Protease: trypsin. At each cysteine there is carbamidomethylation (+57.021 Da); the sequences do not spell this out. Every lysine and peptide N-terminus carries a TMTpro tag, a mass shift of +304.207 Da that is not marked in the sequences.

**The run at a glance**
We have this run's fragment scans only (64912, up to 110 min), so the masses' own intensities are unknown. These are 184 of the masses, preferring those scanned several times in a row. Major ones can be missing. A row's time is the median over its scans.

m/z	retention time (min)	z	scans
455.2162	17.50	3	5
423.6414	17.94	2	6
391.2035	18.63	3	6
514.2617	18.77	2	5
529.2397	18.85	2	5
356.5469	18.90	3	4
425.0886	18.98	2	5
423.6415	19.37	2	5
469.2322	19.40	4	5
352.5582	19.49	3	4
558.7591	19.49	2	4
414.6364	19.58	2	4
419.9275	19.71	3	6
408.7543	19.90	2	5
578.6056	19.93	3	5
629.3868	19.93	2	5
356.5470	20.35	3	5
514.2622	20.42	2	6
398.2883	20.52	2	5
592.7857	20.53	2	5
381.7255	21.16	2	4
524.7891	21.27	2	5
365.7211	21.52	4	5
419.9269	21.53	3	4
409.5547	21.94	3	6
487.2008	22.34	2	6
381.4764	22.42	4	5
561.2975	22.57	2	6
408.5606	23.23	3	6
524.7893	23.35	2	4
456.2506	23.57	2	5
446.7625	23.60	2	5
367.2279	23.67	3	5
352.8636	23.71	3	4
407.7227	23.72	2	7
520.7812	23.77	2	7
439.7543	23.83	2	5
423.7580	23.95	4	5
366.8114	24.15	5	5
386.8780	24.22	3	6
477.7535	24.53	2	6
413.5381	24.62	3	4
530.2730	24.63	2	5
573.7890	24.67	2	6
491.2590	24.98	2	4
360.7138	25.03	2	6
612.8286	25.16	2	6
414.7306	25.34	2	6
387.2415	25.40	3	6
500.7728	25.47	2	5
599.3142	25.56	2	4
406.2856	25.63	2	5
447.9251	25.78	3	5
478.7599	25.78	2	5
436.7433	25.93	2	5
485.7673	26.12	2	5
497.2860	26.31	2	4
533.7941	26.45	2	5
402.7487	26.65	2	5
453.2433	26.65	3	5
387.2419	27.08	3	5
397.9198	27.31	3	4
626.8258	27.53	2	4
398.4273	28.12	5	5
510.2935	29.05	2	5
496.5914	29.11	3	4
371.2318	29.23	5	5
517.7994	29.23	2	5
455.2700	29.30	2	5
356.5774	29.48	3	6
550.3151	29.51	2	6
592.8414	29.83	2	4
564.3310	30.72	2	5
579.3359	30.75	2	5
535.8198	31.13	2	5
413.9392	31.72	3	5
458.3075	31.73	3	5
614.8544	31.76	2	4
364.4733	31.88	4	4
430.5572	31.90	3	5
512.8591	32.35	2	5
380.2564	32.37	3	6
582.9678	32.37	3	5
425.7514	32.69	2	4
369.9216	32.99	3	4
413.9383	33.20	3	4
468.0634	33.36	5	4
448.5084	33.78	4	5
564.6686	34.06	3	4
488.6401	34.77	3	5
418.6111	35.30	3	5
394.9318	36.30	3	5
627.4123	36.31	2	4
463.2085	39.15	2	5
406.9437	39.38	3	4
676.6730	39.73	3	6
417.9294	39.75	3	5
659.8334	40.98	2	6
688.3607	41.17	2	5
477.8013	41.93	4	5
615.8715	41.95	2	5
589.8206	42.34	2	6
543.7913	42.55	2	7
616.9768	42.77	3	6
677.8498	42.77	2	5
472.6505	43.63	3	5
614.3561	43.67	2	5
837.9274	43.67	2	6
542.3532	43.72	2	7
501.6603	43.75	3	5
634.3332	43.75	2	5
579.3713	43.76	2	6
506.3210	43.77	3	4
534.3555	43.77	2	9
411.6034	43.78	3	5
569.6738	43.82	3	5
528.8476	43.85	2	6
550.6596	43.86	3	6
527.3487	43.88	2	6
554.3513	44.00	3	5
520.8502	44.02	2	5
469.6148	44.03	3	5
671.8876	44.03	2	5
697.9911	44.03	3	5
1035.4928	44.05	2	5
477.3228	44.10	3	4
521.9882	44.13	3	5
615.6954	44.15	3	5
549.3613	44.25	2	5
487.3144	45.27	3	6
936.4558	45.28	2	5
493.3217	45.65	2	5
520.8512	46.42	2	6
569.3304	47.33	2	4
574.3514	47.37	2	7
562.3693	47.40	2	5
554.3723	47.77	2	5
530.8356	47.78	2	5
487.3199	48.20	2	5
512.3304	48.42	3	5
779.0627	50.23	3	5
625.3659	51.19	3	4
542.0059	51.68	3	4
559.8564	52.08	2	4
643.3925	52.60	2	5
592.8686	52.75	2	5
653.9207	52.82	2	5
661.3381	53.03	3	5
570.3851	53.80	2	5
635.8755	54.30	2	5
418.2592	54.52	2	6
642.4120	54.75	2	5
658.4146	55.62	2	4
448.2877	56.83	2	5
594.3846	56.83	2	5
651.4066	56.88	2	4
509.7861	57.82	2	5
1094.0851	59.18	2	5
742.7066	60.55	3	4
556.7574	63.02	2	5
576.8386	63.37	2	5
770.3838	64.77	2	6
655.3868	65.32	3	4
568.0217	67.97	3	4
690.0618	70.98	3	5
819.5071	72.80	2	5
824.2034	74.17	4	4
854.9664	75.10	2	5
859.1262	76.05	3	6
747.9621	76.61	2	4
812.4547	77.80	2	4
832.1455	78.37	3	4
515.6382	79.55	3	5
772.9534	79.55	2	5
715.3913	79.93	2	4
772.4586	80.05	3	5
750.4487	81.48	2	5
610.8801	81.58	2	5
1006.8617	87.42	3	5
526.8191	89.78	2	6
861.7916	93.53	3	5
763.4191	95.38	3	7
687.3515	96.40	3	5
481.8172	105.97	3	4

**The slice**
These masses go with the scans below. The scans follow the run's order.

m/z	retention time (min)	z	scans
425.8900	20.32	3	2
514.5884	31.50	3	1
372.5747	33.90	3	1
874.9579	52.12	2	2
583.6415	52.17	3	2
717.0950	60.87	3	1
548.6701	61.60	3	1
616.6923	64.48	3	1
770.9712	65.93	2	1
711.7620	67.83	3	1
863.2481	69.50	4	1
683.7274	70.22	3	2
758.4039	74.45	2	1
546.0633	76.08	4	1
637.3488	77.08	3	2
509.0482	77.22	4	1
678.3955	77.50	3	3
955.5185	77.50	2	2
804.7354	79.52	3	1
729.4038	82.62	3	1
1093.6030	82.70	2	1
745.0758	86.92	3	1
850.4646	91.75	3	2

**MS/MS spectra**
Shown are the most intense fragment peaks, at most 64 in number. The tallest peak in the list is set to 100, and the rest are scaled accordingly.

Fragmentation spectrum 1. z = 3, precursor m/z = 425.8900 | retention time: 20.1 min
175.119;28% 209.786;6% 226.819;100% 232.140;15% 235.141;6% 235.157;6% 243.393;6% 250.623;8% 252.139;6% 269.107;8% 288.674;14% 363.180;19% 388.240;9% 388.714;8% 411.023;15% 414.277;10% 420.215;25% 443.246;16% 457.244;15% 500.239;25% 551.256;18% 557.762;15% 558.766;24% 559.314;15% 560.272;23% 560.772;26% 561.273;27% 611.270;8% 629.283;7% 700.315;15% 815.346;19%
Best match: RDAEHMGR (prob. 0.99)
Assigned peaks:
175.119;28%[y1] 209.786;6%[none] 226.819;100%[none] 232.140;15%[y2] 235.141;6%[none] 235.157;6%[none] 243.393;6%[none] 250.623;8%[y4²⁺] 252.139;6%[none] 269.107;8%[internal HM] 288.674;14%[b2²⁺] 363.180;19%[y3] 388.240;9%[none] 388.714;8%[b4²⁺] 411.023;15%[none] 414.277;10%[none] 420.215;25%[precursor-NH3³⁺] 443.246;16%[none] 457.244;15%[b5²⁺] 500.239;25%[y4] 551.256;18%[none] 557.762;15%[none] 558.766;24%[none] 559.314;15%[b2-NH3] 560.272;23%[none] 560.772;26%[none] 561.273;27%[none] 611.270;8%[y5-H2O] 629.283;7%[y5] 700.315;15%[y6] 815.346;19%[y7]

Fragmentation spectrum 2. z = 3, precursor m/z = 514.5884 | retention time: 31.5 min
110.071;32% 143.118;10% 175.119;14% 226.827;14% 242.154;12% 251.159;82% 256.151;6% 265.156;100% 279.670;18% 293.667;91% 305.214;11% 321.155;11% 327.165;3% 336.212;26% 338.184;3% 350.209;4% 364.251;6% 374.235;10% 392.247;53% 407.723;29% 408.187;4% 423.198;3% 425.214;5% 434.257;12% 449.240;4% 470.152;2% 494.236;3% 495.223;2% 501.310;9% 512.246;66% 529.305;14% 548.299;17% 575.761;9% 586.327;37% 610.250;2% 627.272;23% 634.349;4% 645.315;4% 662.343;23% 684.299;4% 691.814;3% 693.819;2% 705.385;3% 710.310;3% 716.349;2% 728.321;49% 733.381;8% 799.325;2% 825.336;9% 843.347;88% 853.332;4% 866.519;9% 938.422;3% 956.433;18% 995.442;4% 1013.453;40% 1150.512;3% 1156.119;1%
Best match: SHGIDTDSSYR (prob. 0.99)
Assigned peaks:
110.071;32%[H immonium] 143.118;10%[none] 175.119;14%[y1] 226.827;14%[none] 242.154;12%[none] 251.159;82%[none] 256.151;6%[b2-H2O²⁺] 265.156;100%[b2²⁺] 279.670;18%[none] 293.667;91%[b3²⁺] 305.214;11%[whole tag] 321.155;11%[y2-NH3] 327.165;3%[none] 336.212;26%[none] 338.184;3%[y2] 350.209;4%[b4²⁺] 364.251;6%[a1] 374.235;10%[none] 392.247;53%[b1] 407.723;29%[b5²⁺] 408.187;4%[y3-NH3] 423.198;3%[internal HGID] 425.214;5%[y3] 434.257;12%[none] 449.240;4%[b6-H2O²⁺] 470.152;2%[none] 494.236;3%[y4-H2O] 495.223;2%[y4-NH3] 501.310;9%[a2] 512.246;66%[y4] 529.305;14%[b2] 548.299;17%[none] 575.761;9%[y10²⁺] 586.327;37%[b3] 610.250;2%[y5-NH3] 627.272;23%[y5] 634.349;4%[none] 645.315;4%[none] 662.343;23%[none] 684.299;4%[none] 691.814;3%[none] 693.819;2%[none] 705.385;3%[none] 710.310;3%[y6-H2O] 716.349;2%[none] 728.321;49%[y6] 733.381;8%[none] 799.325;2%[none] 825.336;9%[y7-H2O] 843.347;88%[y7] 853.332;4%[none] 866.519;9%[none] 938.422;3%[y8-H2O] 956.433;18%[y8] 995.442;4%[y9-H2O] 1013.453;40%[y9] 1150.512;3%[y10] 1156.119;1%[none]

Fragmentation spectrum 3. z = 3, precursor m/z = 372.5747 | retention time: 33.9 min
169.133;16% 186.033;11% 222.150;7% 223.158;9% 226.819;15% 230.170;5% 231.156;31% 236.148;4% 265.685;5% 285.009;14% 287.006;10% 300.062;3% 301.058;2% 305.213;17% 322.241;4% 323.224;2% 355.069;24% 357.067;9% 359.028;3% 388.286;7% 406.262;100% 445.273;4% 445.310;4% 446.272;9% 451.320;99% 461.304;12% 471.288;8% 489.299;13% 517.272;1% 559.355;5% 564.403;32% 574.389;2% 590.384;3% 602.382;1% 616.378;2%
Best match: not identified

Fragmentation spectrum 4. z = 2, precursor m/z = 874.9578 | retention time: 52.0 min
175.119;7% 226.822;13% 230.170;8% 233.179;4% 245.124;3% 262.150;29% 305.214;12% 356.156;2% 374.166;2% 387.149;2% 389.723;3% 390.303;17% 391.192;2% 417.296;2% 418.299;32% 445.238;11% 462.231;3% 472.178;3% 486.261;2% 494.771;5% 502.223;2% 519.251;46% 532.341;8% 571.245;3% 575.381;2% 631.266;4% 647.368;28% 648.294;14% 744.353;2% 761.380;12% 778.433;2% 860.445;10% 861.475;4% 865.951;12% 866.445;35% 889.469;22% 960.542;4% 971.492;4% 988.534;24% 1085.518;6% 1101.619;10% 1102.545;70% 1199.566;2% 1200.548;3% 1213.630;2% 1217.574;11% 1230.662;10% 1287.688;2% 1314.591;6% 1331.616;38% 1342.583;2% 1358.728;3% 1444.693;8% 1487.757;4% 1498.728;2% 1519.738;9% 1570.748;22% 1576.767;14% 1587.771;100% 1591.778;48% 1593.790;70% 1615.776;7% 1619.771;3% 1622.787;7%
Best match: INDNQVIEGAESR (prob. 0.99)
Assigned peaks:
175.119;7%[y1] 226.822;13%[none] 230.170;8%[none] 233.179;4%[none] 245.124;3%[y2-NH3] 262.150;29%[y2] 305.214;12%[whole tag] 356.156;2%[none] 374.166;2%[y3-NH3] 387.149;2%[internal EGAE] 389.723;3%[none] 390.303;17%[a1] 391.192;2%[y3] 417.296;2%[none] 418.299;32%[b1] 445.238;11%[none] 462.231;3%[y4] 472.178;3%[internal NDNQ] 486.261;2%[none] 494.771;5%[none] 502.223;2%[y5-NH3] 519.251;46%[y5] 532.341;8%[b2] 571.245;3%[none] 575.381;2%[none] 631.266;4%[y6-NH3] 647.368;28%[b3] 648.294;14%[y6] 744.353;2%[y7-NH3] 761.380;12%[y7] 778.433;2%[none] 860.445;10%[y8] 861.475;4%[a5] 865.951;12%[precursor-H2O²⁺] 866.445;35%[precursor-NH3²⁺] 889.469;22%[b5] 960.542;4%[a6] 971.492;4%[none] 988.534;24%[b6] 1085.518;6%[y10-NH3] 1101.619;10%[b7] 1102.545;70%[y10] 1199.566;2%[y11-H2O] 1200.548;3%[y11-NH3] 1213.630;2%[b8-NH3] 1217.574;11%[y11] 1230.662;10%[b8] 1287.688;2%[b9] 1314.591;6%[y12-NH3] 1331.616;38%[y12] 1342.583;2%[none] 1358.728;3%[b10] 1444.693;8%[none] 1487.757;4%[b11] 1498.728;2%[none] 1519.738;9%[none] 1570.748;22%[none] 1576.767;14%[none] 1587.771;100%[none] 1591.778;48%[none] 1593.790;70%[none] 1615.776;7%[none] 1619.771;3%[none] 1622.787;7%[none]

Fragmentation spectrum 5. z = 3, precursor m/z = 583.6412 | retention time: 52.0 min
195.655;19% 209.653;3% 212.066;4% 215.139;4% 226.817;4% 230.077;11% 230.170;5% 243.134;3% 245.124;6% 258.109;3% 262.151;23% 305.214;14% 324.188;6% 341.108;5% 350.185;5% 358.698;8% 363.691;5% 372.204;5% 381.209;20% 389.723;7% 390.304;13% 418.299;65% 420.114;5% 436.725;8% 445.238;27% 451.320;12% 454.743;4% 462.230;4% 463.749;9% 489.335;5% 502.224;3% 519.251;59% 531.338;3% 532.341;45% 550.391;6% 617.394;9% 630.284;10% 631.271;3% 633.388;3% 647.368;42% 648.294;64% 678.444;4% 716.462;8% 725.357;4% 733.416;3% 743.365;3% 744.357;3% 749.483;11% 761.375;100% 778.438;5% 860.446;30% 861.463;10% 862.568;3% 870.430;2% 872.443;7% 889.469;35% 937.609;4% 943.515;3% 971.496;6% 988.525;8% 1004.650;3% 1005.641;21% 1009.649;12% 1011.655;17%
Same neutral mass as scan 4, at another charge and at about the same time. The peaks in common include scan 4's b3, b5, y2, y4, y5, y6, y7 and y8.
Best match: INDNQVIEGAESR (prob. 0.99)
Assigned peaks:
195.655;19%[none] 209.653;3%[none] 212.066;4%[none] 215.139;4%[internal IE-CO] 226.817;4%[none] 230.077;11%[internal ND] 230.170;5%[none] 243.134;3%[internal IE] 245.124;6%[y2-NH3] 258.109;3%[internal EGA] 262.151;23%[y2] 305.214;14%[whole tag] 324.188;6%[none] 341.108;5%[none] 350.185;5%[none] 358.698;8%[none] 363.691;5%[none] 372.204;5%[none] 381.209;20%[none] 389.723;7%[none] 390.304;13%[a1] 418.299;65%[b1] 420.114;5%[none] 436.725;8%[none] 445.238;27%[none] 451.320;12%[none] 454.743;4%[none] 462.230;4%[y4] 463.749;9%[none] 489.335;5%[none] 502.224;3%[y5-NH3] 519.251;59%[y5] 531.338;3%[none] 532.341;45%[b2] 550.391;6%[none] 617.394;9%[none] 630.284;10%[y6-H2O] 631.271;3%[y6-NH3] 633.388;3%[none] 647.368;42%[b3] 648.294;64%[y6] 678.444;4%[none] 716.462;8%[none] 725.357;4%[none] 733.416;3%[none] 743.365;3%[y7-H2O] 744.357;3%[y7-NH3] 749.483;11%[none] 761.375;100%[y7] 778.438;5%[none] 860.446;30%[y8] 861.463;10%[none] 862.568;3%[none] 870.430;2%[none] 872.443;7%[b5-NH3] 889.469;35%[b5] 937.609;4%[none] 943.515;3%[none] 971.496;6%[none] 988.525;8%[none] 1004.650;3%[none] 1005.641;21%[none] 1009.649;12%[none] 1011.655;17%[none]

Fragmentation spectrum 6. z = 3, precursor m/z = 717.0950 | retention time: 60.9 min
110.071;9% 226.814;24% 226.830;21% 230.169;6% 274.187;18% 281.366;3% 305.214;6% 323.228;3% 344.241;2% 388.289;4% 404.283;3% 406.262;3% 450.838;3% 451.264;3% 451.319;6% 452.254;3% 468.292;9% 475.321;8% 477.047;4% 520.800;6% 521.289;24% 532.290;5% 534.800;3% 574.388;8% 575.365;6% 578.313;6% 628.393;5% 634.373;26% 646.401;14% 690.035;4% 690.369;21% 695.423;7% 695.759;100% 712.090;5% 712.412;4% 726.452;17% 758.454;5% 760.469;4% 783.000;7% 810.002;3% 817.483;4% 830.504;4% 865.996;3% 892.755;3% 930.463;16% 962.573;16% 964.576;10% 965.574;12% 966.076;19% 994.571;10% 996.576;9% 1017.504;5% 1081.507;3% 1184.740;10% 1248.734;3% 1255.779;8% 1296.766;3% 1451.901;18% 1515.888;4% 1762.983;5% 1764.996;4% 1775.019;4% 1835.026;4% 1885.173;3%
Best match: TDIPVAGGAVKPLM[Oxidation]R (prob. 0.90)
Assigned peaks:
110.071;9%[none] 226.814;24%[none] 226.830;21%[none] 230.169;6%[none] 274.187;18%[none] 281.366;3%[none] 305.214;6%[whole tag] 323.228;3%[none] 344.241;2%[none] 388.289;4%[none] 404.283;3%[none] 406.262;3%[b1] 450.838;3%[none] 451.264;3%[none] 451.319;6%[none] 452.254;3%[none] 468.292;9%[y4-CH4SO] 475.321;8%[none] 477.047;4%[none] 520.800;6%[none] 521.289;24%[b2] 532.290;5%[y4] 534.800;3%[none] 574.388;8%[none] 575.365;6%[none] 578.313;6%[none] 628.393;5%[none] 634.373;26%[b3] 646.401;14%[none] 690.035;4%[none] 690.369;21%[none] 695.423;7%[none] 695.759;100%[precursor-CH4SO³⁺] 712.090;5%[none] 712.412;4%[none] 726.452;17%[y12-CH4SO²⁺] 758.454;5%[y12²⁺] 760.469;4%[none] 783.000;7%[none] 810.002;3%[none] 817.483;4%[none] 830.504;4%[none] 865.996;3%[none] 892.755;3%[none] 930.463;16%[none] 962.573;16%[none] 964.576;10%[none] 965.574;12%[none] 966.076;19%[none] 994.571;10%[none] 996.576;9%[none] 1017.504;5%[none] 1081.507;3%[none] 1184.740;10%[y9-CH4SO] 1248.734;3%[y9] 1255.779;8%[y10-CH4SO] 1296.766;3%[none] 1451.901;18%[y12-CH4SO] 1515.888;4%[y12] 1762.983;5%[none] 1764.996;4%[none] 1775.019;4%[none] 1835.026;4%[none] 1885.173;3%[none]

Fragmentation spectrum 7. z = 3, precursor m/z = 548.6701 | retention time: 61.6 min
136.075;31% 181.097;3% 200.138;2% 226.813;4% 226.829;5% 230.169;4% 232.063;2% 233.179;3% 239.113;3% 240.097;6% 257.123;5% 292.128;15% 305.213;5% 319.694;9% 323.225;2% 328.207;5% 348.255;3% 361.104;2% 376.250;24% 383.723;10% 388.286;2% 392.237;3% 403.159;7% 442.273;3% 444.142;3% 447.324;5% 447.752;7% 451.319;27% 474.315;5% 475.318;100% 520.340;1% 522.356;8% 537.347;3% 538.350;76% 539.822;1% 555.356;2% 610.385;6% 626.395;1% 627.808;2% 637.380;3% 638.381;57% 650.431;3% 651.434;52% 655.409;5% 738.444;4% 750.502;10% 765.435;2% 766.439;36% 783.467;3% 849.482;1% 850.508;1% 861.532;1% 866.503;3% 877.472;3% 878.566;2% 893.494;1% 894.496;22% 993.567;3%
Best match: AVYQQVISK (prob. 0.99)
Assigned peaks:
136.075;31%[Y immonium] 181.097;3%[none] 200.138;2%[none] 226.813;4%[none] 226.829;5%[none] 230.169;4%[none] 232.063;2%[none] 233.179;3%[none] 239.113;3%[none] 240.097;6%[none] 257.123;5%[internal QQ] 292.128;15%[internal YQ] 305.213;5%[whole tag] 319.694;9%[none] 323.225;2%[none] 328.207;5%[none] 348.255;3%[a1] 361.104;2%[none] 376.250;24%[b1] 383.723;10%[none] 388.286;2%[none] 392.237;3%[none] 403.159;7%[none] 442.273;3%[none] 444.142;3%[none] 447.324;5%[a2] 447.752;7%[none] 451.319;27%[y1] 474.315;5%[none] 475.318;100%[b2] 520.340;1%[y2-H2O] 522.356;8%[none] 537.347;3%[none] 538.350;76%[y2] 539.822;1%[none] 555.356;2%[none] 610.385;6%[a3] 626.395;1%[none] 627.808;2%[none] 637.380;3%[none] 638.381;57%[b3] 650.431;3%[none] 651.434;52%[y3] 655.409;5%[none] 738.444;4%[a4] 750.502;10%[y4] 765.435;2%[none] 766.439;36%[b4] 783.467;3%[none] 849.482;1%[none] 850.508;1%[none] 861.532;1%[y5-NH3] 866.503;3%[a5] 877.472;3%[b5-NH3] 878.566;2%[y5] 893.494;1%[none] 894.496;22%[b5] 993.567;3%[b6]

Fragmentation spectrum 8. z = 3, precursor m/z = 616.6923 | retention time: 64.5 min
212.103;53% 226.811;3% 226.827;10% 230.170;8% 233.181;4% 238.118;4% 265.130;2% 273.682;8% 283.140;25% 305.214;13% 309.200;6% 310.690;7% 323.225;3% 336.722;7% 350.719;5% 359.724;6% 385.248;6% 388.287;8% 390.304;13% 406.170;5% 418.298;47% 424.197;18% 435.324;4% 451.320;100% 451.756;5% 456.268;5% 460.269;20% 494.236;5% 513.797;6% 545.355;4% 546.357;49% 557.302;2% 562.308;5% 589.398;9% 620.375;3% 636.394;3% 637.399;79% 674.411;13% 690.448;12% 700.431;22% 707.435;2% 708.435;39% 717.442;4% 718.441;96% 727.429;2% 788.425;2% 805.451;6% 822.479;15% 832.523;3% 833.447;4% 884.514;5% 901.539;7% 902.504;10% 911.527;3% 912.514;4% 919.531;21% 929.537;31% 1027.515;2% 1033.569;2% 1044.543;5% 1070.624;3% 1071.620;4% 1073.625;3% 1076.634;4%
Best match: IQATPNPNAWK (prob. 0.99)
Assigned peaks:
212.103;53%[internal PN] 226.811;3%[none] 226.827;10%[none] 230.170;8%[none] 233.181;4%[none] 238.118;4%[none] 265.130;2%[none] 273.682;8%[none] 283.140;25%[internal PNA] 305.214;13%[whole tag] 309.200;6%[none] 310.690;7%[y2-NH3²⁺] 323.225;3%[none] 336.722;7%[none] 350.719;5%[none] 359.724;6%[none] 385.248;6%[none] 388.287;8%[none] 390.304;13%[a1] 406.170;5%[none] 418.298;47%[b1] 424.197;18%[none] 435.324;4%[none] 451.320;100%[y1] 451.756;5%[y5-NH3²⁺] 456.268;5%[none] 460.269;20%[y5²⁺] 494.236;5%[internal PNPNA] 513.797;6%[none] 545.355;4%[none] 546.357;49%[b2] 557.302;2%[y7-NH3²⁺] 562.308;5%[none] 589.398;9%[a3] 620.375;3%[y2-NH3] 636.394;3%[none] 637.399;79%[y2] 674.411;13%[none] 690.448;12%[a4] 700.431;22%[b4-H2O] 707.435;2%[none] 708.435;39%[y3] 717.442;4%[none] 718.441;96%[b4] 727.429;2%[none] 788.425;2%[none] 805.451;6%[y4-NH3] 822.479;15%[y4] 832.523;3%[none] 833.447;4%[none] 884.514;5%[none] 901.539;7%[a6] 902.504;10%[y5-NH3] 911.527;3%[b6-H2O] 912.514;4%[b6-NH3] 919.531;21%[y5] 929.537;31%[b6] 1027.515;2%[none] 1033.569;2%[y6] 1044.543;5%[none] 1070.624;3%[none] 1071.620;4%[none] 1073.625;3%[none] 1076.634;4%[none]

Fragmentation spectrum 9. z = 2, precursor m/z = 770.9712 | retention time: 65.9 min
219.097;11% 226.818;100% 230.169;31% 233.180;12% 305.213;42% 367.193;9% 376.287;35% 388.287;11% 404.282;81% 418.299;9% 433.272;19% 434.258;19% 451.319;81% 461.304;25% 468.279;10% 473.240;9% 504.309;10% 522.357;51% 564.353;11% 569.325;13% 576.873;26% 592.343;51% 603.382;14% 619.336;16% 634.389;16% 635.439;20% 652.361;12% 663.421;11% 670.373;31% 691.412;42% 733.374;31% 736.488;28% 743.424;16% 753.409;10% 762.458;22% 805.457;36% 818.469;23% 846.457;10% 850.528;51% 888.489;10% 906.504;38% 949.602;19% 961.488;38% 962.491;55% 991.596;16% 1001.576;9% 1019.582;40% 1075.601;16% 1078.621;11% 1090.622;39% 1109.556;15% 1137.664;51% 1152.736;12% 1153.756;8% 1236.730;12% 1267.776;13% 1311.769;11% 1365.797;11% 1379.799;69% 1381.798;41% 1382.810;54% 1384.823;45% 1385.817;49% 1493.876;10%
Best match: VGMVNTLAK (prob. 0.99)
Assigned peaks:
219.097;11%[none] 226.818;100%[none] 230.169;31%[none] 233.180;12%[none] 305.213;42%[whole tag] 367.193;9%[none] 376.287;35%[a1] 388.287;11%[none] 404.282;81%[b1] 418.299;9%[none] 433.272;19%[none] 434.258;19%[none] 451.319;81%[y1] 461.304;25%[b2] 468.279;10%[none] 473.240;9%[none] 504.309;10%[none] 522.357;51%[y2] 564.353;11%[a3] 569.325;13%[none] 576.873;26%[none] 592.343;51%[b3] 603.382;14%[none] 619.336;16%[none] 634.389;16%[none] 635.439;20%[y3] 652.361;12%[none] 663.421;11%[a4] 670.373;31%[none] 691.412;42%[b4] 733.374;31%[none] 736.488;28%[y4] 743.424;16%[none] 753.409;10%[none] 762.458;22%[precursor-NH3²⁺] 805.457;36%[b5] 818.469;23%[none] 846.457;10%[none] 850.528;51%[y5] 888.489;10%[b6-H2O] 906.504;38%[b6] 949.602;19%[y6] 961.488;38%[none] 962.491;55%[none] 991.596;16%[a7] 1001.576;9%[b7-H2O] 1019.582;40%[b7] 1075.601;16%[none] 1078.621;11%[none] 1090.622;39%[b8] 1109.556;15%[none] 1137.664;51%[y8] 1152.736;12%[none] 1153.756;8%[none] 1236.730;12%[none] 1267.776;13%[none] 1311.769;11%[none] 1365.797;11%[none] 1379.799;69%[none] 1381.798;41%[none] 1382.810;54%[none] 1384.823;45%[none] 1385.817;49%[none] 1493.876;10%[none]
Further peaks fit a co-eluting peptide: EGQNLDFVGGAE/2 at m/z 770.38, with 219.097 (y2) | 619.336 (b3) | 733.374 (b4) | 846.457 (b5) | 961.488 (b6)

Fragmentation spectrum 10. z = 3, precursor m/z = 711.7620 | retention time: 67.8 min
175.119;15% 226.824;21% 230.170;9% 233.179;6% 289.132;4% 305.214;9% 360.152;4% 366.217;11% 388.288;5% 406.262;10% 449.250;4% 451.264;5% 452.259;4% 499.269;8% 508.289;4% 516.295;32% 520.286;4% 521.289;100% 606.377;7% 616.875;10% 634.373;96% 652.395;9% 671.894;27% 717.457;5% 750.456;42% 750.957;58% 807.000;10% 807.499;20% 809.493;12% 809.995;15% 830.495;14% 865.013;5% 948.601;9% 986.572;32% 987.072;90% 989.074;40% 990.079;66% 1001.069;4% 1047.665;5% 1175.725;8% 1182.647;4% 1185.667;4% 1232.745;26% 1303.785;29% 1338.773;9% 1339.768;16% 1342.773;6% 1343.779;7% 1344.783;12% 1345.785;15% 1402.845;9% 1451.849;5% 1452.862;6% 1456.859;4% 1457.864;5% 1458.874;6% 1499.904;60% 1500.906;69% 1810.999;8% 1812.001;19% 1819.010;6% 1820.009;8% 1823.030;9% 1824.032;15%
Relative to scan 6, this peptide measures about 16.00 Da lighter. Recurring here: that scan's b1, b2 and b3. Moved by the same mass, divided by the ion's charge: scan 6's y4 to 516.295, y9 to 1232.745, y12 to 1499.904, y12²⁺ to 750.456.
Best match: TDIPVAGGAVKPLMR (prob. 0.99)
Assigned peaks:
175.119;15%[y1] 226.824;21%[none] 230.170;9%[none] 233.179;6%[none] 289.132;4%[y2-NH3] 305.214;9%[whole tag] 360.152;4%[none] 366.217;11%[none] 388.288;5%[none] 406.262;10%[b1] 449.250;4%[none] 451.264;5%[none] 452.259;4%[none] 499.269;8%[y4-NH3] 508.289;4%[none] 516.295;32%[y4] 520.286;4%[none] 521.289;100%[b2] 606.377;7%[a3] 616.875;10%[y9²⁺] 634.373;96%[b3] 652.395;9%[y10²⁺] 671.894;27%[none] 717.457;5%[none] 750.456;42%[y12²⁺] 750.957;58%[y12²⁺+i] 807.000;10%[y13²⁺] 807.499;20%[y13²⁺+i] 809.493;12%[b11²⁺] 809.995;15%[b11²⁺+i] 830.495;14%[b5] 865.013;5%[none] 948.601;9%[y5] 986.572;32%[none] 987.072;90%[none] 989.074;40%[none] 990.079;66%[none] 1001.069;4%[none] 1047.665;5%[y6] 1175.725;8%[y8] 1182.647;4%[none] 1185.667;4%[none] 1232.745;26%[y9] 1303.785;29%[y10] 1338.773;9%[none] 1339.768;16%[none] 1342.773;6%[none] 1343.779;7%[none] 1344.783;12%[none] 1345.785;15%[none] 1402.845;9%[y11] 1451.849;5%[none] 1452.862;6%[none] 1456.859;4%[none] 1457.864;5%[none] 1458.874;6%[none] 1499.904;60%[y12] 1500.906;69%[y12+i] 1810.999;8%[none] 1812.001;19%[none] 1819.010;6%[none] 1820.009;8%[none] 1823.030;9%[none] 1824.032;15%[none]

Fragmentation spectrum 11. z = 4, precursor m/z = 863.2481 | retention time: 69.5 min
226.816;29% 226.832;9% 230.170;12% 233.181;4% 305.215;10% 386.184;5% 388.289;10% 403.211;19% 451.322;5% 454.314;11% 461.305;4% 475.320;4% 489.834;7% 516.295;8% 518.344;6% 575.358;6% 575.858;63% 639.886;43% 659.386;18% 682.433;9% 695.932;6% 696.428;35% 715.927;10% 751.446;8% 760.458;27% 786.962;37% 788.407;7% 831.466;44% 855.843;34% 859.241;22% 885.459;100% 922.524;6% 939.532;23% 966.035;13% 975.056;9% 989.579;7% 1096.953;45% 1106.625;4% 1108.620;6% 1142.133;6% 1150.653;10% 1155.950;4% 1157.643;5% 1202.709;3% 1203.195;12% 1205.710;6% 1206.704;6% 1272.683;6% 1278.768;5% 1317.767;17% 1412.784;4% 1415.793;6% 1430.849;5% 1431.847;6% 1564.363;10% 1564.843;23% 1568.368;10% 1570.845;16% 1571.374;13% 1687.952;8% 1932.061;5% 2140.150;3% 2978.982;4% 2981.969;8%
Best match: GLKAGDQIQSGVDAAIKPGNTLPMR (prob. 0.99)
Assigned peaks:
226.816;29%[none] 226.832;9%[none] 230.170;12%[none] 233.181;4%[none] 305.215;10%[whole tag] 386.184;5%[y3-NH3] 388.289;10%[none] 403.211;19%[y3] 451.322;5%[none] 454.314;11%[b3²⁺] 461.305;4%[none] 475.320;4%[b2] 489.834;7%[b4²⁺] 516.295;8%[y4] 518.344;6%[b5²⁺] 575.358;6%[none] 575.858;63%[b6²⁺] 639.886;43%[b7²⁺] 659.386;18%[y9²⁺] 682.433;9%[none] 695.932;6%[none] 696.428;35%[b8²⁺] 715.927;10%[y10²⁺] 751.446;8%[y11²⁺] 760.458;27%[b9²⁺] 786.962;37%[y12²⁺] 788.407;7%[y7] 831.466;44%[none] 855.843;34%[b17³⁺] 859.241;22%[none] 885.459;100%[y8] 922.524;6%[y15²⁺] 939.532;23%[b13²⁺] 966.035;13%[y16²⁺] 975.056;9%[b14²⁺] 989.579;7%[none] 1096.953;45%[none] 1106.625;4%[none] 1108.620;6%[none] 1142.133;6%[y19-NH3²⁺] 1150.653;10%[none] 1155.950;4%[none] 1157.643;5%[none] 1202.709;3%[none] 1203.195;12%[none] 1205.710;6%[none] 1206.704;6%[none] 1272.683;6%[none] 1278.768;5%[b7] 1317.767;17%[y9] 1412.784;4%[none] 1415.793;6%[none] 1430.849;5%[y10] 1431.847;6%[y10+i] 1564.363;10%[none] 1564.843;23%[none] 1568.368;10%[none] 1570.845;16%[none] 1571.374;13%[none] 1687.952;8%[y13] 1932.061;5%[b14-NH3] 2140.150;3%[none] 2978.982;4%[none] 2981.969;8%[none]

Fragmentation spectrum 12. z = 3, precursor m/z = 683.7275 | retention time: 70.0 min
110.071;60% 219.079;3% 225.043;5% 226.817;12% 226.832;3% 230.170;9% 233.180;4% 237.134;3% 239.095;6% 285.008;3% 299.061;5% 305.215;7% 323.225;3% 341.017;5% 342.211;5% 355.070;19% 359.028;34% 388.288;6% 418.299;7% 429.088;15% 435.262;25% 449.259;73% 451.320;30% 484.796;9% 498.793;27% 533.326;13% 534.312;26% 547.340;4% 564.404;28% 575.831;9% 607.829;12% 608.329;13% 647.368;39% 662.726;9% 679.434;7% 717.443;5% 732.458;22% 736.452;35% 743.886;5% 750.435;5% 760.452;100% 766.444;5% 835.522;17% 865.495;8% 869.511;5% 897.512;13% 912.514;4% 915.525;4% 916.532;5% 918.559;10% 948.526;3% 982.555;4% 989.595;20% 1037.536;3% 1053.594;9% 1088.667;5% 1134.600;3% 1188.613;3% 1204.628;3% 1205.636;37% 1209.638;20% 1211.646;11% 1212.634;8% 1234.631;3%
Best match: LDNLHVAM[Oxidation]VGDLK (prob. 0.99)
Assigned peaks:
110.071;60%[H immonium] 219.079;3%[internal AM[Oxidation]] 225.043;5%[none] 226.817;12%[none] 226.832;3%[none] 230.170;9%[none] 233.180;4%[none] 237.134;3%[internal HV] 239.095;6%[none] 285.008;3%[none] 299.061;5%[none] 305.215;7%[whole tag] 323.225;3%[none] 341.017;5%[none] 342.211;5%[none] 355.070;19%[none] 359.028;34%[none] 388.288;6%[none] 418.299;7%[b1] 429.088;15%[none] 435.262;25%[none] 449.259;73%[b5²⁺] 451.320;30%[y1] 484.796;9%[none] 498.793;27%[b6²⁺] 533.326;13%[b2] 534.312;26%[b7²⁺] 547.340;4%[none] 564.404;28%[y2] 575.831;9%[none] 607.829;12%[b8²⁺] 608.329;13%[b8²⁺+i] 647.368;39%[b3] 662.726;9%[none] 679.434;7%[y3] 717.443;5%[none] 732.458;22%[a4] 736.452;35%[y4] 743.886;5%[none] 750.435;5%[none] 760.452;100%[b4] 766.444;5%[none] 835.522;17%[y5] 865.495;8%[none] 869.511;5%[a5] 897.512;13%[b5] 912.514;4%[none] 915.525;4%[none] 916.532;5%[none] 918.559;10%[y6-CH4SO] 948.526;3%[none] 982.555;4%[y6] 989.595;20%[y7-CH4SO] 1037.536;3%[none] 1053.594;9%[y7] 1088.667;5%[y8-CH4SO] 1134.600;3%[none] 1188.613;3%[none] 1204.628;3%[none] 1205.636;37%[none] 1209.638;20%[none] 1211.646;11%[none] 1212.634;8%[none] 1234.631;3%[none]

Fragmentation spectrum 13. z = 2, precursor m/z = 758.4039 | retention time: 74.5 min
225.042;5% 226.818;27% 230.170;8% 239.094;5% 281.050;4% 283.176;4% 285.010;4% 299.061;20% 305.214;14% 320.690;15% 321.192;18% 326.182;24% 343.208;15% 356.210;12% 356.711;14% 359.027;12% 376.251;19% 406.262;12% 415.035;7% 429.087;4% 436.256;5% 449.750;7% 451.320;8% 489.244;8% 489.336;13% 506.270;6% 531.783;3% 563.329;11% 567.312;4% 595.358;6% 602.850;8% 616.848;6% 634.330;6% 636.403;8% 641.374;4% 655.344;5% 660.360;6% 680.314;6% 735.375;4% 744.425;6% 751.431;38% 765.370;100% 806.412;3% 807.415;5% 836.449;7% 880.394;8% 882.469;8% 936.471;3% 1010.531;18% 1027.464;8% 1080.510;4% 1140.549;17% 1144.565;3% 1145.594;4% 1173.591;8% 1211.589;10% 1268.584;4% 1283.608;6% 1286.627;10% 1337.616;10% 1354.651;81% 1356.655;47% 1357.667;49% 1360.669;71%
Best match: ALFDMQYPAR (prob. 0.99)
Assigned peaks:
225.042;5%[none] 226.818;27%[none] 230.170;8%[none] 239.094;5%[none] 281.050;4%[none] 283.176;4%[none] 285.010;4%[none] 299.061;20%[none] 305.214;14%[whole tag] 320.690;15%[none] 321.192;18%[none] 326.182;24%[y3-NH3] 343.208;15%[y3] 356.210;12%[none] 356.711;14%[none] 359.027;12%[none] 376.251;19%[b1] 406.262;12%[none] 415.035;7%[none] 429.087;4%[none] 436.256;5%[none] 449.750;7%[none] 451.320;8%[none] 489.244;8%[y4-NH3] 489.336;13%[b2] 506.270;6%[y4] 531.783;3%[none] 563.329;11%[none] 567.312;4%[none] 595.358;6%[none] 602.850;8%[none] 616.848;6%[none] 634.330;6%[y5] 636.403;8%[b3] 641.374;4%[none] 655.344;5%[none] 660.360;6%[none] 680.314;6%[none] 735.375;4%[none] 744.425;6%[none] 751.431;38%[b4] 765.370;100%[y6] 806.412;3%[none] 807.415;5%[none] 836.449;7%[none] 880.394;8%[y7] 882.469;8%[b5] 936.471;3%[none] 1010.531;18%[b6] 1027.464;8%[y8] 1080.510;4%[none] 1140.549;17%[y9] 1144.565;3%[none] 1145.594;4%[a7] 1173.591;8%[b7] 1211.589;10%[none] 1268.584;4%[none] 1283.608;6%[none] 1286.627;10%[none] 1337.616;10%[none] 1354.651;81%[none] 1356.655;47%[none] 1357.667;49%[none] 1360.669;71%[none]

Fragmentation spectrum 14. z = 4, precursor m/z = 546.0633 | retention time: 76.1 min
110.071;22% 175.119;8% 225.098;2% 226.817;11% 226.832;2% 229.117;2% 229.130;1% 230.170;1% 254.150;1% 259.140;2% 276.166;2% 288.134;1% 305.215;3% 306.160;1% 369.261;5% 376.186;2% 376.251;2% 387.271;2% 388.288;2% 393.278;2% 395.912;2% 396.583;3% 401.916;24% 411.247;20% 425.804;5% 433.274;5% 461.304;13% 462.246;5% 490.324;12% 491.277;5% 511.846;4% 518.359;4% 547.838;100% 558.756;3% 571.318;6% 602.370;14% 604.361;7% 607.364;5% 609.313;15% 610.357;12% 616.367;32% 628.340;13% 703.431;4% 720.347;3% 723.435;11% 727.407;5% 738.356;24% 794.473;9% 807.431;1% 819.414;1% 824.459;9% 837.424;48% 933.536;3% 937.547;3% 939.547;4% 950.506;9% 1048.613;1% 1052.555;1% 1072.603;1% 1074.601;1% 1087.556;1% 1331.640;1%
Best match: KLEDHIVEFWTR (prob. 0.99)
Assigned peaks:
110.071;22%[H immonium] 175.119;8%[y1] 225.098;2%[none] 226.817;11%[none] 226.832;2%[none] 229.117;2%[internal VE] 229.130;1%[none] 230.170;1%[none] 254.150;1%[none] 259.140;2%[y2-NH3] 276.166;2%[y2] 288.134;1%[internal WT] 305.215;3%[whole tag] 306.160;1%[none] 369.261;5%[b1²⁺] 376.186;2%[internal VEF] 376.251;2%[none] 387.271;2%[none] 388.288;2%[none] 393.278;2%[none] 395.912;2%[none] 396.583;3%[none] 401.916;24%[none] 411.247;20%[b5³⁺] 425.804;5%[b2²⁺] 433.274;5%[none] 461.304;13%[none] 462.246;5%[y3] 490.324;12%[b3²⁺] 491.277;5%[none] 511.846;4%[none] 518.359;4%[none] 547.838;100%[b4²⁺] 558.756;3%[none] 571.318;6%[none] 602.370;14%[none] 604.361;7%[none] 607.364;5%[b5-H2O²⁺] 609.313;15%[y4] 610.357;12%[none] 616.367;32%[b5²⁺] 628.340;13%[none] 703.431;4%[none] 720.347;3%[y5-H2O] 723.435;11%[none] 727.407;5%[none] 738.356;24%[y5] 794.473;9%[none] 807.431;1%[none] 819.414;1%[y6-H2O] 824.459;9%[none] 837.424;48%[y6] 933.536;3%[none] 937.547;3%[none] 939.547;4%[none] 950.506;9%[y7] 1048.613;1%[none] 1052.555;1%[none] 1072.603;1%[none] 1074.601;1%[none] 1087.556;1%[none] 1331.640;1%[y10]

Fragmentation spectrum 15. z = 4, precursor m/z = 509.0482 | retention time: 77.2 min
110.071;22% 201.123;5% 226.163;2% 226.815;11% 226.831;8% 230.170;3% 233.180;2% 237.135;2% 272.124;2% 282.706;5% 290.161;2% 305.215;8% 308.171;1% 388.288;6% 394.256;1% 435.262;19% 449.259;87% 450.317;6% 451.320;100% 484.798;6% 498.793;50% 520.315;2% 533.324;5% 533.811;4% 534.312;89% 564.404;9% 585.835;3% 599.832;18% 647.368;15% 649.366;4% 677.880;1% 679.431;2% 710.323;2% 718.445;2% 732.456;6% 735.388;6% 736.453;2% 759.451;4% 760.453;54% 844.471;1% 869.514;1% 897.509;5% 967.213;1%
Compared with scan 12, the neutral mass is about 16.00 Da lighter. The peaks in common include scan 12's b5, b5²⁺, b6²⁺, b7²⁺, y1, y2, y3 and y4. Shifted by that mass, divided by the ion's charge: scan 12's b8²⁺ to 599.832.
Best match: LDNLHVAMVGDLK (prob. 0.99)
Assigned peaks:
110.071;22%[H immonium] 201.123;5%[none] 226.163;2%[y1²⁺] 226.815;11%[none] 226.831;8%[none] 230.170;3%[none] 233.180;2%[none] 237.135;2%[internal HV] 272.124;2%[internal VGD] 282.706;5%[y2²⁺] 290.161;2%[none] 305.215;8%[whole tag] 308.171;1%[internal HVA] 388.288;6%[none] 394.256;1%[none] 435.262;19%[none] 449.259;87%[b5²⁺] 450.317;6%[none] 451.320;100%[y1] 484.798;6%[none] 498.793;50%[b6²⁺] 520.315;2%[none] 533.324;5%[b2] 533.811;4%[none] 534.312;89%[b7²⁺] 564.404;9%[y2] 585.835;3%[none] 599.832;18%[b8²⁺] 647.368;15%[b3] 649.366;4%[b9²⁺] 677.880;1%[b10²⁺] 679.431;2%[y3] 710.323;2%[none] 718.445;2%[y4-H2O] 732.456;6%[a4] 735.388;6%[b11²⁺] 736.453;2%[y4] 759.451;4%[none] 760.453;54%[b4] 844.471;1%[none] 869.514;1%[a5] 897.509;5%[b5] 967.213;1%[none]

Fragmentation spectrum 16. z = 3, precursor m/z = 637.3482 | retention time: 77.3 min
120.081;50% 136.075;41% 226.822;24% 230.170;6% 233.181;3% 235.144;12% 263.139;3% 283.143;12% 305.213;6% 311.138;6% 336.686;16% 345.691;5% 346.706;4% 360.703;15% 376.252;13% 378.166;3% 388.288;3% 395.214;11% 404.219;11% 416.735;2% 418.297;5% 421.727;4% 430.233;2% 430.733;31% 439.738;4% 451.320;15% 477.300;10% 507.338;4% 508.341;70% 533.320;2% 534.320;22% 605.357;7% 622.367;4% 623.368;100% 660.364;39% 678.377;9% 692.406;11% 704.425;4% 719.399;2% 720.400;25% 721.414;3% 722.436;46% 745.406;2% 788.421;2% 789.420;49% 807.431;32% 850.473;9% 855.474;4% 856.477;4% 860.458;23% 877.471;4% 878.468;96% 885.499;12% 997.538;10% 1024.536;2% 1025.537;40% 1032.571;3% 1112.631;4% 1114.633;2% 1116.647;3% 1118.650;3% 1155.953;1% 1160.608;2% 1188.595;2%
Best match: ATGWSAFYVDGK (prob. 0.99)
Assigned peaks:
120.081;50%[F immonium] 136.075;41%[Y immonium] 226.822;24%[none] 230.170;6%[none] 233.181;3%[none] 235.144;12%[internal YV-CO] 263.139;3%[internal YV] 283.143;12%[internal FY-CO] 305.213;6%[whole tag] 311.138;6%[internal FY] 336.686;16%[none] 345.691;5%[none] 346.706;4%[none] 360.703;15%[none] 376.252;13%[b1] 378.166;3%[internal YVD] 388.288;3%[none] 395.214;11%[none] 404.219;11%[none] 416.735;2%[none] 418.297;5%[none] 421.727;4%[none] 430.233;2%[none] 430.733;31%[none] 439.738;4%[none] 451.320;15%[y1] 477.300;10%[b2] 507.338;4%[none] 508.341;70%[y2] 533.320;2%[none] 534.320;22%[b3] 605.357;7%[y3-H2O] 622.367;4%[none] 623.368;100%[y3] 660.364;39%[none] 678.377;9%[none] 692.406;11%[a4] 704.425;4%[y4-H2O] 719.399;2%[none] 720.400;25%[b4] 721.414;3%[none] 722.436;46%[y4] 745.406;2%[none] 788.421;2%[none] 789.420;49%[b5-H2O] 807.431;32%[b5] 850.473;9%[a6] 855.474;4%[none] 856.477;4%[none] 860.458;23%[b6-H2O] 877.471;4%[none] 878.468;96%[b6] 885.499;12%[y5] 997.538;10%[a7] 1024.536;2%[none] 1025.537;40%[b7] 1032.571;3%[y6] 1112.631;4%[none] 1114.633;2%[none] 1116.647;3%[none] 1118.650;3%[none] 1155.953;1%[none] 1160.608;2%[a8] 1188.595;2%[b8]

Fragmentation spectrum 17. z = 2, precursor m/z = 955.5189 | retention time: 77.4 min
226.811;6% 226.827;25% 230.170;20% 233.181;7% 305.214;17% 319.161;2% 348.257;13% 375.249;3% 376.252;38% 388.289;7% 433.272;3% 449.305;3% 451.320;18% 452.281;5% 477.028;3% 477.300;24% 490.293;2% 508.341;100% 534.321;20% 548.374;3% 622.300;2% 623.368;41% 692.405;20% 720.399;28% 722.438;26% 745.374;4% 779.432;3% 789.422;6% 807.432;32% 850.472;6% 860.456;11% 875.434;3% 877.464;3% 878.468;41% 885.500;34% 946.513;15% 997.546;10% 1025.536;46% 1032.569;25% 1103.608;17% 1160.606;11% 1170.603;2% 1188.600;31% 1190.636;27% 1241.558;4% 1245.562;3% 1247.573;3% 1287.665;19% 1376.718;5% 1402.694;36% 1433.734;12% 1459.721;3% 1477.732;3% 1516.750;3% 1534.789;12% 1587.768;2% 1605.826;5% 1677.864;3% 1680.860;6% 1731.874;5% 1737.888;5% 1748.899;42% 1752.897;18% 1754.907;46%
The same neutral mass as scan 16, in a different charge state and at about the same time. The peaks in common include scan 16's b7, b8, y1, y2, y3, y4, y5 and y6.
Best match: ATGWSAFYVDGK (prob. 0.99)
Assigned peaks:
226.811;6%[none] 226.827;25%[none] 230.170;20%[none] 233.181;7%[none] 305.214;17%[whole tag] 319.161;2%[none] 348.257;13%[a1] 375.249;3%[none] 376.252;38%[b1] 388.289;7%[none] 433.272;3%[none] 449.305;3%[a2] 451.320;18%[y1] 452.281;5%[none] 477.028;3%[none] 477.300;24%[b2] 490.293;2%[none] 508.341;100%[y2] 534.321;20%[b3] 548.374;3%[none] 622.300;2%[none] 623.368;41%[y3] 692.405;20%[a4] 720.399;28%[b4] 722.438;26%[y4] 745.374;4%[none] 779.432;3%[a5] 789.422;6%[b5-H2O] 807.432;32%[b5] 850.472;6%[a6] 860.456;11%[b6-H2O] 875.434;3%[none] 877.464;3%[none] 878.468;41%[b6] 885.500;34%[y5] 946.513;15%[precursor-H2O²⁺] 997.546;10%[a7] 1025.536;46%[b7] 1032.569;25%[y6] 1103.608;17%[y7] 1160.606;11%[a8] 1170.603;2%[none] 1188.600;31%[b8] 1190.636;27%[y8] 1241.558;4%[none] 1245.562;3%[none] 1247.573;3%[none] 1287.665;19%[b9] 1376.718;5%[y9] 1402.694;36%[b10] 1433.734;12%[y10] 1459.721;3%[b11] 1477.732;3%[none] 1516.750;3%[none] 1534.789;12%[y11] 1587.768;2%[none] 1605.826;5%[none] 1677.864;3%[none] 1680.860;6%[none] 1731.874;5%[none] 1737.888;5%[none] 1748.899;42%[none] 1752.897;18%[none] 1754.907;46%[none]

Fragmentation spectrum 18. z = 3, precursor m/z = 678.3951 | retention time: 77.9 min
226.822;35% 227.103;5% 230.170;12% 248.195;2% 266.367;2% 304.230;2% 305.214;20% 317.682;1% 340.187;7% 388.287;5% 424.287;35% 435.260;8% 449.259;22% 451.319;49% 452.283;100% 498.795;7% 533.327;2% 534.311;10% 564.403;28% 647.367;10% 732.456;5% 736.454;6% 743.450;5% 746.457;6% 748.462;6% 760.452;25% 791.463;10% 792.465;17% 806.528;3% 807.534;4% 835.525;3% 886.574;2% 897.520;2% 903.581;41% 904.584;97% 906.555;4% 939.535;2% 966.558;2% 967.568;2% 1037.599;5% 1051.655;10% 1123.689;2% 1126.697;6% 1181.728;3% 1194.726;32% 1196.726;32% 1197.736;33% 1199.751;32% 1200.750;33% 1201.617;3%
The same neutral mass as scan 15, in a different charge state. The peaks in common include that scan's b4, b5, b5²⁺, b6²⁺, b7²⁺, y1, y2 and y4.
Best match: LDNLHVAMVGDLK (prob. 0.99)
Assigned peaks:
226.822;35%[none] 227.103;5%[none] 230.170;12%[none] 248.195;2%[none] 266.367;2%[none] 304.230;2%[none] 305.214;20%[whole tag] 317.682;1%[none] 340.187;7%[none] 388.287;5%[none] 424.287;35%[none] 435.260;8%[none] 449.259;22%[b5²⁺] 451.319;49%[y1] 452.283;100%[none] 498.795;7%[b6²⁺] 533.327;2%[b2] 534.311;10%[b7²⁺] 564.403;28%[y2] 647.367;10%[b3] 732.456;5%[a4] 736.454;6%[y4] 743.450;5%[none] 746.457;6%[none] 748.462;6%[none] 760.452;25%[b4] 791.463;10%[none] 792.465;17%[none] 806.528;3%[none] 807.534;4%[none] 835.525;3%[y5] 886.574;2%[none] 897.520;2%[b5] 903.581;41%[none] 904.584;97%[none] 906.555;4%[none] 939.535;2%[none] 966.558;2%[y6] 967.568;2%[y6+i] 1037.599;5%[y7] 1051.655;10%[none] 1123.689;2%[none] 1126.697;6%[none] 1181.728;3%[none] 1194.726;32%[none] 1196.726;32%[none] 1197.736;33%[none] 1199.751;32%[none] 1200.750;33%[none] 1201.617;3%[none]

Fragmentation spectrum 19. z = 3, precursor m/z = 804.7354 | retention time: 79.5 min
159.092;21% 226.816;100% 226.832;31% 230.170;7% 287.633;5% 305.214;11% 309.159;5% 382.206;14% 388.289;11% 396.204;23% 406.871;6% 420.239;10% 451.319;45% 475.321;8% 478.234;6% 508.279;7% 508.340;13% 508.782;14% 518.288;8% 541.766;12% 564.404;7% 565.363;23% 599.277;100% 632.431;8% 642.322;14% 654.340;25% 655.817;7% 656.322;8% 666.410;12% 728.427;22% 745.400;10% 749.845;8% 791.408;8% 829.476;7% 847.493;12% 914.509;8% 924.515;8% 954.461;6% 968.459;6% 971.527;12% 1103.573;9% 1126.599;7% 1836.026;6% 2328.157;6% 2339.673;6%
Best match: DFSHYQDIMGWYNK (prob. 0.99)
Assigned peaks:
159.092;21%[W immonium] 226.816;100%[none] 226.832;31%[none] 230.170;7%[none] 287.633;5%[none] 305.214;11%[whole tag] 309.159;5%[none] 382.206;14%[none] 388.289;11%[none] 396.204;23%[b4²⁺] 406.871;6%[none] 420.239;10%[b1] 451.319;45%[y1] 475.321;8%[none] 478.234;6%[none] 508.279;7%[none] 508.340;13%[none] 508.782;14%[none] 518.288;8%[none] 541.766;12%[b6²⁺] 564.404;7%[none] 565.363;23%[y2] 599.277;100%[b7²⁺] 632.431;8%[none] 642.322;14%[none] 654.340;25%[b3] 655.817;7%[b8²⁺] 656.322;8%[b8²⁺+i] 666.410;12%[none] 728.427;22%[y3] 745.400;10%[none] 749.845;8%[b10²⁺] 791.408;8%[b4] 829.476;7%[none] 847.493;12%[none] 914.509;8%[y4] 924.515;8%[none] 954.461;6%[b5] 968.459;6%[none] 971.527;12%[y5] 1103.573;9%[none] 1126.599;7%[none] 1836.026;6%[none] 2328.157;6%[none] 2339.673;6%[none]

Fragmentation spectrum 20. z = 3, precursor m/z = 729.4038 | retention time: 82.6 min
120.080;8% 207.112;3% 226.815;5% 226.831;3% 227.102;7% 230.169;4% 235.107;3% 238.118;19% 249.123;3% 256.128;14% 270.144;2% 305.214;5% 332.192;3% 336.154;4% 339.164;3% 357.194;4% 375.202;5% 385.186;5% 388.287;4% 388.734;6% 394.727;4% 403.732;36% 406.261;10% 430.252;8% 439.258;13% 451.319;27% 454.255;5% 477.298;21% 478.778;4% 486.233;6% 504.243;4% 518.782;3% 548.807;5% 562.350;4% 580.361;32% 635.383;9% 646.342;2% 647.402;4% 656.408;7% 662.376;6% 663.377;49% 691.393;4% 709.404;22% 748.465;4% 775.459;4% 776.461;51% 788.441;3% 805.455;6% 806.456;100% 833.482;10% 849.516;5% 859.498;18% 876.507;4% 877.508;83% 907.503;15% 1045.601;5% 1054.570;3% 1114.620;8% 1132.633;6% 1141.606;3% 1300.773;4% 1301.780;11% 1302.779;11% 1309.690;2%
Best match: TAWLTPASFTPEEK (prob. 0.99)
Assigned peaks:
120.080;8%[F immonium] 207.112;3%[internal SF-CO] 226.815;5%[none] 226.831;3%[none] 227.102;7%[internal PE] 230.169;4%[none] 235.107;3%[internal SF] 238.118;19%[internal PAS-H2O] 249.123;3%[internal FT] 256.128;14%[internal PAS] 270.144;2%[internal TPA] 305.214;5%[whole tag] 332.192;3%[none] 336.154;4%[internal SFT] 339.164;3%[none] 357.194;4%[none] 375.202;5%[none] 385.186;5%[none] 388.287;4%[none] 388.734;6%[none] 394.727;4%[y4-H2O²⁺] 403.732;36%[y4²⁺] 406.261;10%[b1] 430.252;8%[none] 439.258;13%[none] 451.319;27%[y1] 454.255;5%[y5²⁺] 477.298;21%[b2] 478.778;4%[none] 486.233;6%[none] 504.243;4%[internal PASFT] 518.782;3%[y6-H2O²⁺] 548.807;5%[none] 562.350;4%[y2-H2O] 580.361;32%[y2] 635.383;9%[a3] 646.342;2%[y9-H2O²⁺] 647.402;4%[none] 656.408;7%[none] 662.376;6%[none] 663.377;49%[b3] 691.393;4%[y3-H2O] 709.404;22%[y3] 748.465;4%[a4] 775.459;4%[none] 776.461;51%[b4] 788.441;3%[y4-H2O] 805.455;6%[none] 806.456;100%[y4] 833.482;10%[none] 849.516;5%[a5] 859.498;18%[b5-H2O] 876.507;4%[none] 877.508;83%[b5] 907.503;15%[y5] 1045.601;5%[b7] 1054.570;3%[y6] 1114.620;8%[b8-H2O] 1132.633;6%[b8] 1141.606;3%[y7] 1300.773;4%[none] 1301.780;11%[none] 1302.779;11%[none] 1309.690;2%[y9]

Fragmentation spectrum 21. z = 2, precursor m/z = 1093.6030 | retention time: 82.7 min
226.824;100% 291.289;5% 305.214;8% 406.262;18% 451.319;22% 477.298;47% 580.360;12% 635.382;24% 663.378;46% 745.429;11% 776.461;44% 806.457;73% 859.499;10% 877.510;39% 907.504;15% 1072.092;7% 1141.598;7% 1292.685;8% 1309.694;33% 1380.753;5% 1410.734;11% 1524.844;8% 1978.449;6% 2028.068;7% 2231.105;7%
The same neutral mass as scan 20, in a different charge state and at about the same time. Recurring here: scan 20's b4, b5, y1, y2, y4, y5, y7 and y9.
Best match: TAWLTPASFTPEEK (prob. 0.99)
Assigned peaks:
226.824;100%[none] 291.289;5%[none] 305.214;8%[whole tag] 406.262;18%[b1] 451.319;22%[y1] 477.298;47%[b2] 580.360;12%[y2] 635.382;24%[a3] 663.378;46%[b3] 745.429;11%[none] 776.461;44%[b4] 806.457;73%[y4] 859.499;10%[b5-H2O] 877.510;39%[b5] 907.504;15%[y5] 1072.092;7%[none] 1141.598;7%[y7] 1292.685;8%[none] 1309.694;33%[y9] 1380.753;5%[b10] 1410.734;11%[y10] 1524.844;8%[none] 1978.449;6%[none] 2028.068;7%[none] 2231.105;7%[none]

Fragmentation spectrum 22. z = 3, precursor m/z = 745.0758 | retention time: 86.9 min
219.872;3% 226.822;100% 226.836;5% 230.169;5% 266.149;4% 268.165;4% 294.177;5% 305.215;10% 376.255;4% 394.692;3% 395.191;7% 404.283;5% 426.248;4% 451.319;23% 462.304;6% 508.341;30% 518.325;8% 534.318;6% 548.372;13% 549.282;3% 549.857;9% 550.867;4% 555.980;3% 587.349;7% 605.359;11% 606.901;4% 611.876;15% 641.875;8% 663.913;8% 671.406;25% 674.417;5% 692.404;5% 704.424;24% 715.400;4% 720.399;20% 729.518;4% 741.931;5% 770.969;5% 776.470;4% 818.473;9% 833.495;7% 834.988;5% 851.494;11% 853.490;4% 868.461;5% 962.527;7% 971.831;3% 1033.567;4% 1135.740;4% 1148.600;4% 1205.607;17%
Best match: ATGWLEADGPLFYGK (prob. 0.99)
Assigned peaks:
219.872;3%[none] 226.822;100%[none] 226.836;5%[none] 230.169;5%[none] 266.149;4%[none] 268.165;4%[internal GPL] 294.177;5%[none] 305.215;10%[whole tag] 376.255;4%[b1] 394.692;3%[none] 395.191;7%[none] 404.283;5%[none] 426.248;4%[none] 451.319;23%[y1] 462.304;6%[none] 508.341;30%[y2] 518.325;8%[none] 534.318;6%[b3] 548.372;13%[none] 549.282;3%[none] 549.857;9%[none] 550.867;4%[none] 555.980;3%[none] 587.349;7%[none] 605.359;11%[none] 606.901;4%[none] 611.876;15%[none] 641.875;8%[none] 663.913;8%[none] 671.406;25%[y3] 674.417;5%[none] 692.404;5%[a4] 704.424;24%[none] 715.400;4%[none] 720.399;20%[b4] 729.518;4%[none] 741.931;5%[none] 770.969;5%[none] 776.470;4%[none] 818.473;9%[y4] 833.495;7%[b5] 834.988;5%[none] 851.494;11%[none] 853.490;4%[none] 868.461;5%[none] 962.527;7%[b6] 971.831;3%[none] 1033.567;4%[b7] 1135.740;4%[none] 1148.600;4%[b8] 1205.607;17%[b9]

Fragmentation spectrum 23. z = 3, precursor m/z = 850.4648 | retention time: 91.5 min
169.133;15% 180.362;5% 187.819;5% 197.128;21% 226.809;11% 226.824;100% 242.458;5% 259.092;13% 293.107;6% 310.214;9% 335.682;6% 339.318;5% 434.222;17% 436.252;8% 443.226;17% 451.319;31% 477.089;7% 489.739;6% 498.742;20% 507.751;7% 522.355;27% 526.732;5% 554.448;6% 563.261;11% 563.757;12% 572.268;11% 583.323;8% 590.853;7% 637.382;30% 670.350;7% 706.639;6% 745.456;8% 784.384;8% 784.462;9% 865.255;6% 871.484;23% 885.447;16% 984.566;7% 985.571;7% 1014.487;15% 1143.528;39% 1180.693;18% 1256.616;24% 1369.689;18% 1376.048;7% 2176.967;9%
Best match: MFSNTEELLPVISFN[Deamidated]AK (prob. 0.99)
Assigned peaks:
169.133;15%[internal PV-CO] 180.362;5%[none] 187.819;5%[none] 197.128;21%[internal PV] 226.809;11%[none] 226.824;100%[none] 242.458;5%[none] 259.092;13%[internal EE] 293.107;6%[none] 310.214;9%[internal LPV] 335.682;6%[none] 339.318;5%[none] 434.222;17%[none] 436.252;8%[b1] 443.226;17%[none] 451.319;31%[y1] 477.089;7%[none] 489.739;6%[none] 498.742;20%[none] 507.751;7%[none] 522.355;27%[y2] 526.732;5%[none] 554.448;6%[none] 563.261;11%[none] 563.757;12%[none] 572.268;11%[none] 583.323;8%[b2] 590.853;7%[y8²⁺] 637.382;30%[y3] 670.350;7%[b3] 706.639;6%[none] 745.456;8%[none] 784.384;8%[none] 784.462;9%[y4] 865.255;6%[none] 871.484;23%[y5] 885.447;16%[b5] 984.566;7%[y6] 985.571;7%[y6+i] 1014.487;15%[b6] 1143.528;39%[b7] 1180.693;18%[y8] 1256.616;24%[b8] 1369.689;18%[b9] 1376.048;7%[none] 2176.967;9%[none]

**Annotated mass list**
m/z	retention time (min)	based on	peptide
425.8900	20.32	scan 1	RDAEHMGR
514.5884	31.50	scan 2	SHGIDTDSSYR
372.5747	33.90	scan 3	no label
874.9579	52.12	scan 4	INDNQVIEGAESR
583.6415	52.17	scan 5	INDNQVIEGAESR
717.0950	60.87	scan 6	TDIPVAGGAVKPLM[Oxidation]R
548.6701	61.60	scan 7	AVYQQVISK
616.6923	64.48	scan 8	IQATPNPNAWK
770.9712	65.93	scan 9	VGMVNTLAK
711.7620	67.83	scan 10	TDIPVAGGAVKPLMR
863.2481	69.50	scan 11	GLKAGDQIQSGVDAAIKPGNTLPMR
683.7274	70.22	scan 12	LDNLHVAM[Oxidation]VGDLK
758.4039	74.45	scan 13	ALFDMQYPAR
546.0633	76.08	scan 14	KLEDHIVEFWTR
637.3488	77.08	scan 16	ATGWSAFYVDGK
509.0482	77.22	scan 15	LDNLHVAMVGDLK
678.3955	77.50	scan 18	LDNLHVAMVGDLK
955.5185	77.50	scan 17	ATGWSAFYVDGK
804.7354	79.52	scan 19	DFSHYQDIMGWYNK
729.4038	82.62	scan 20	TAWLTPASFTPEEK
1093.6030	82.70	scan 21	TAWLTPASFTPEEK
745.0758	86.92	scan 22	ATGWLEADGPLFYGK
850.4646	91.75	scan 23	MFSNTEELLPVISFN[Deamidated]AK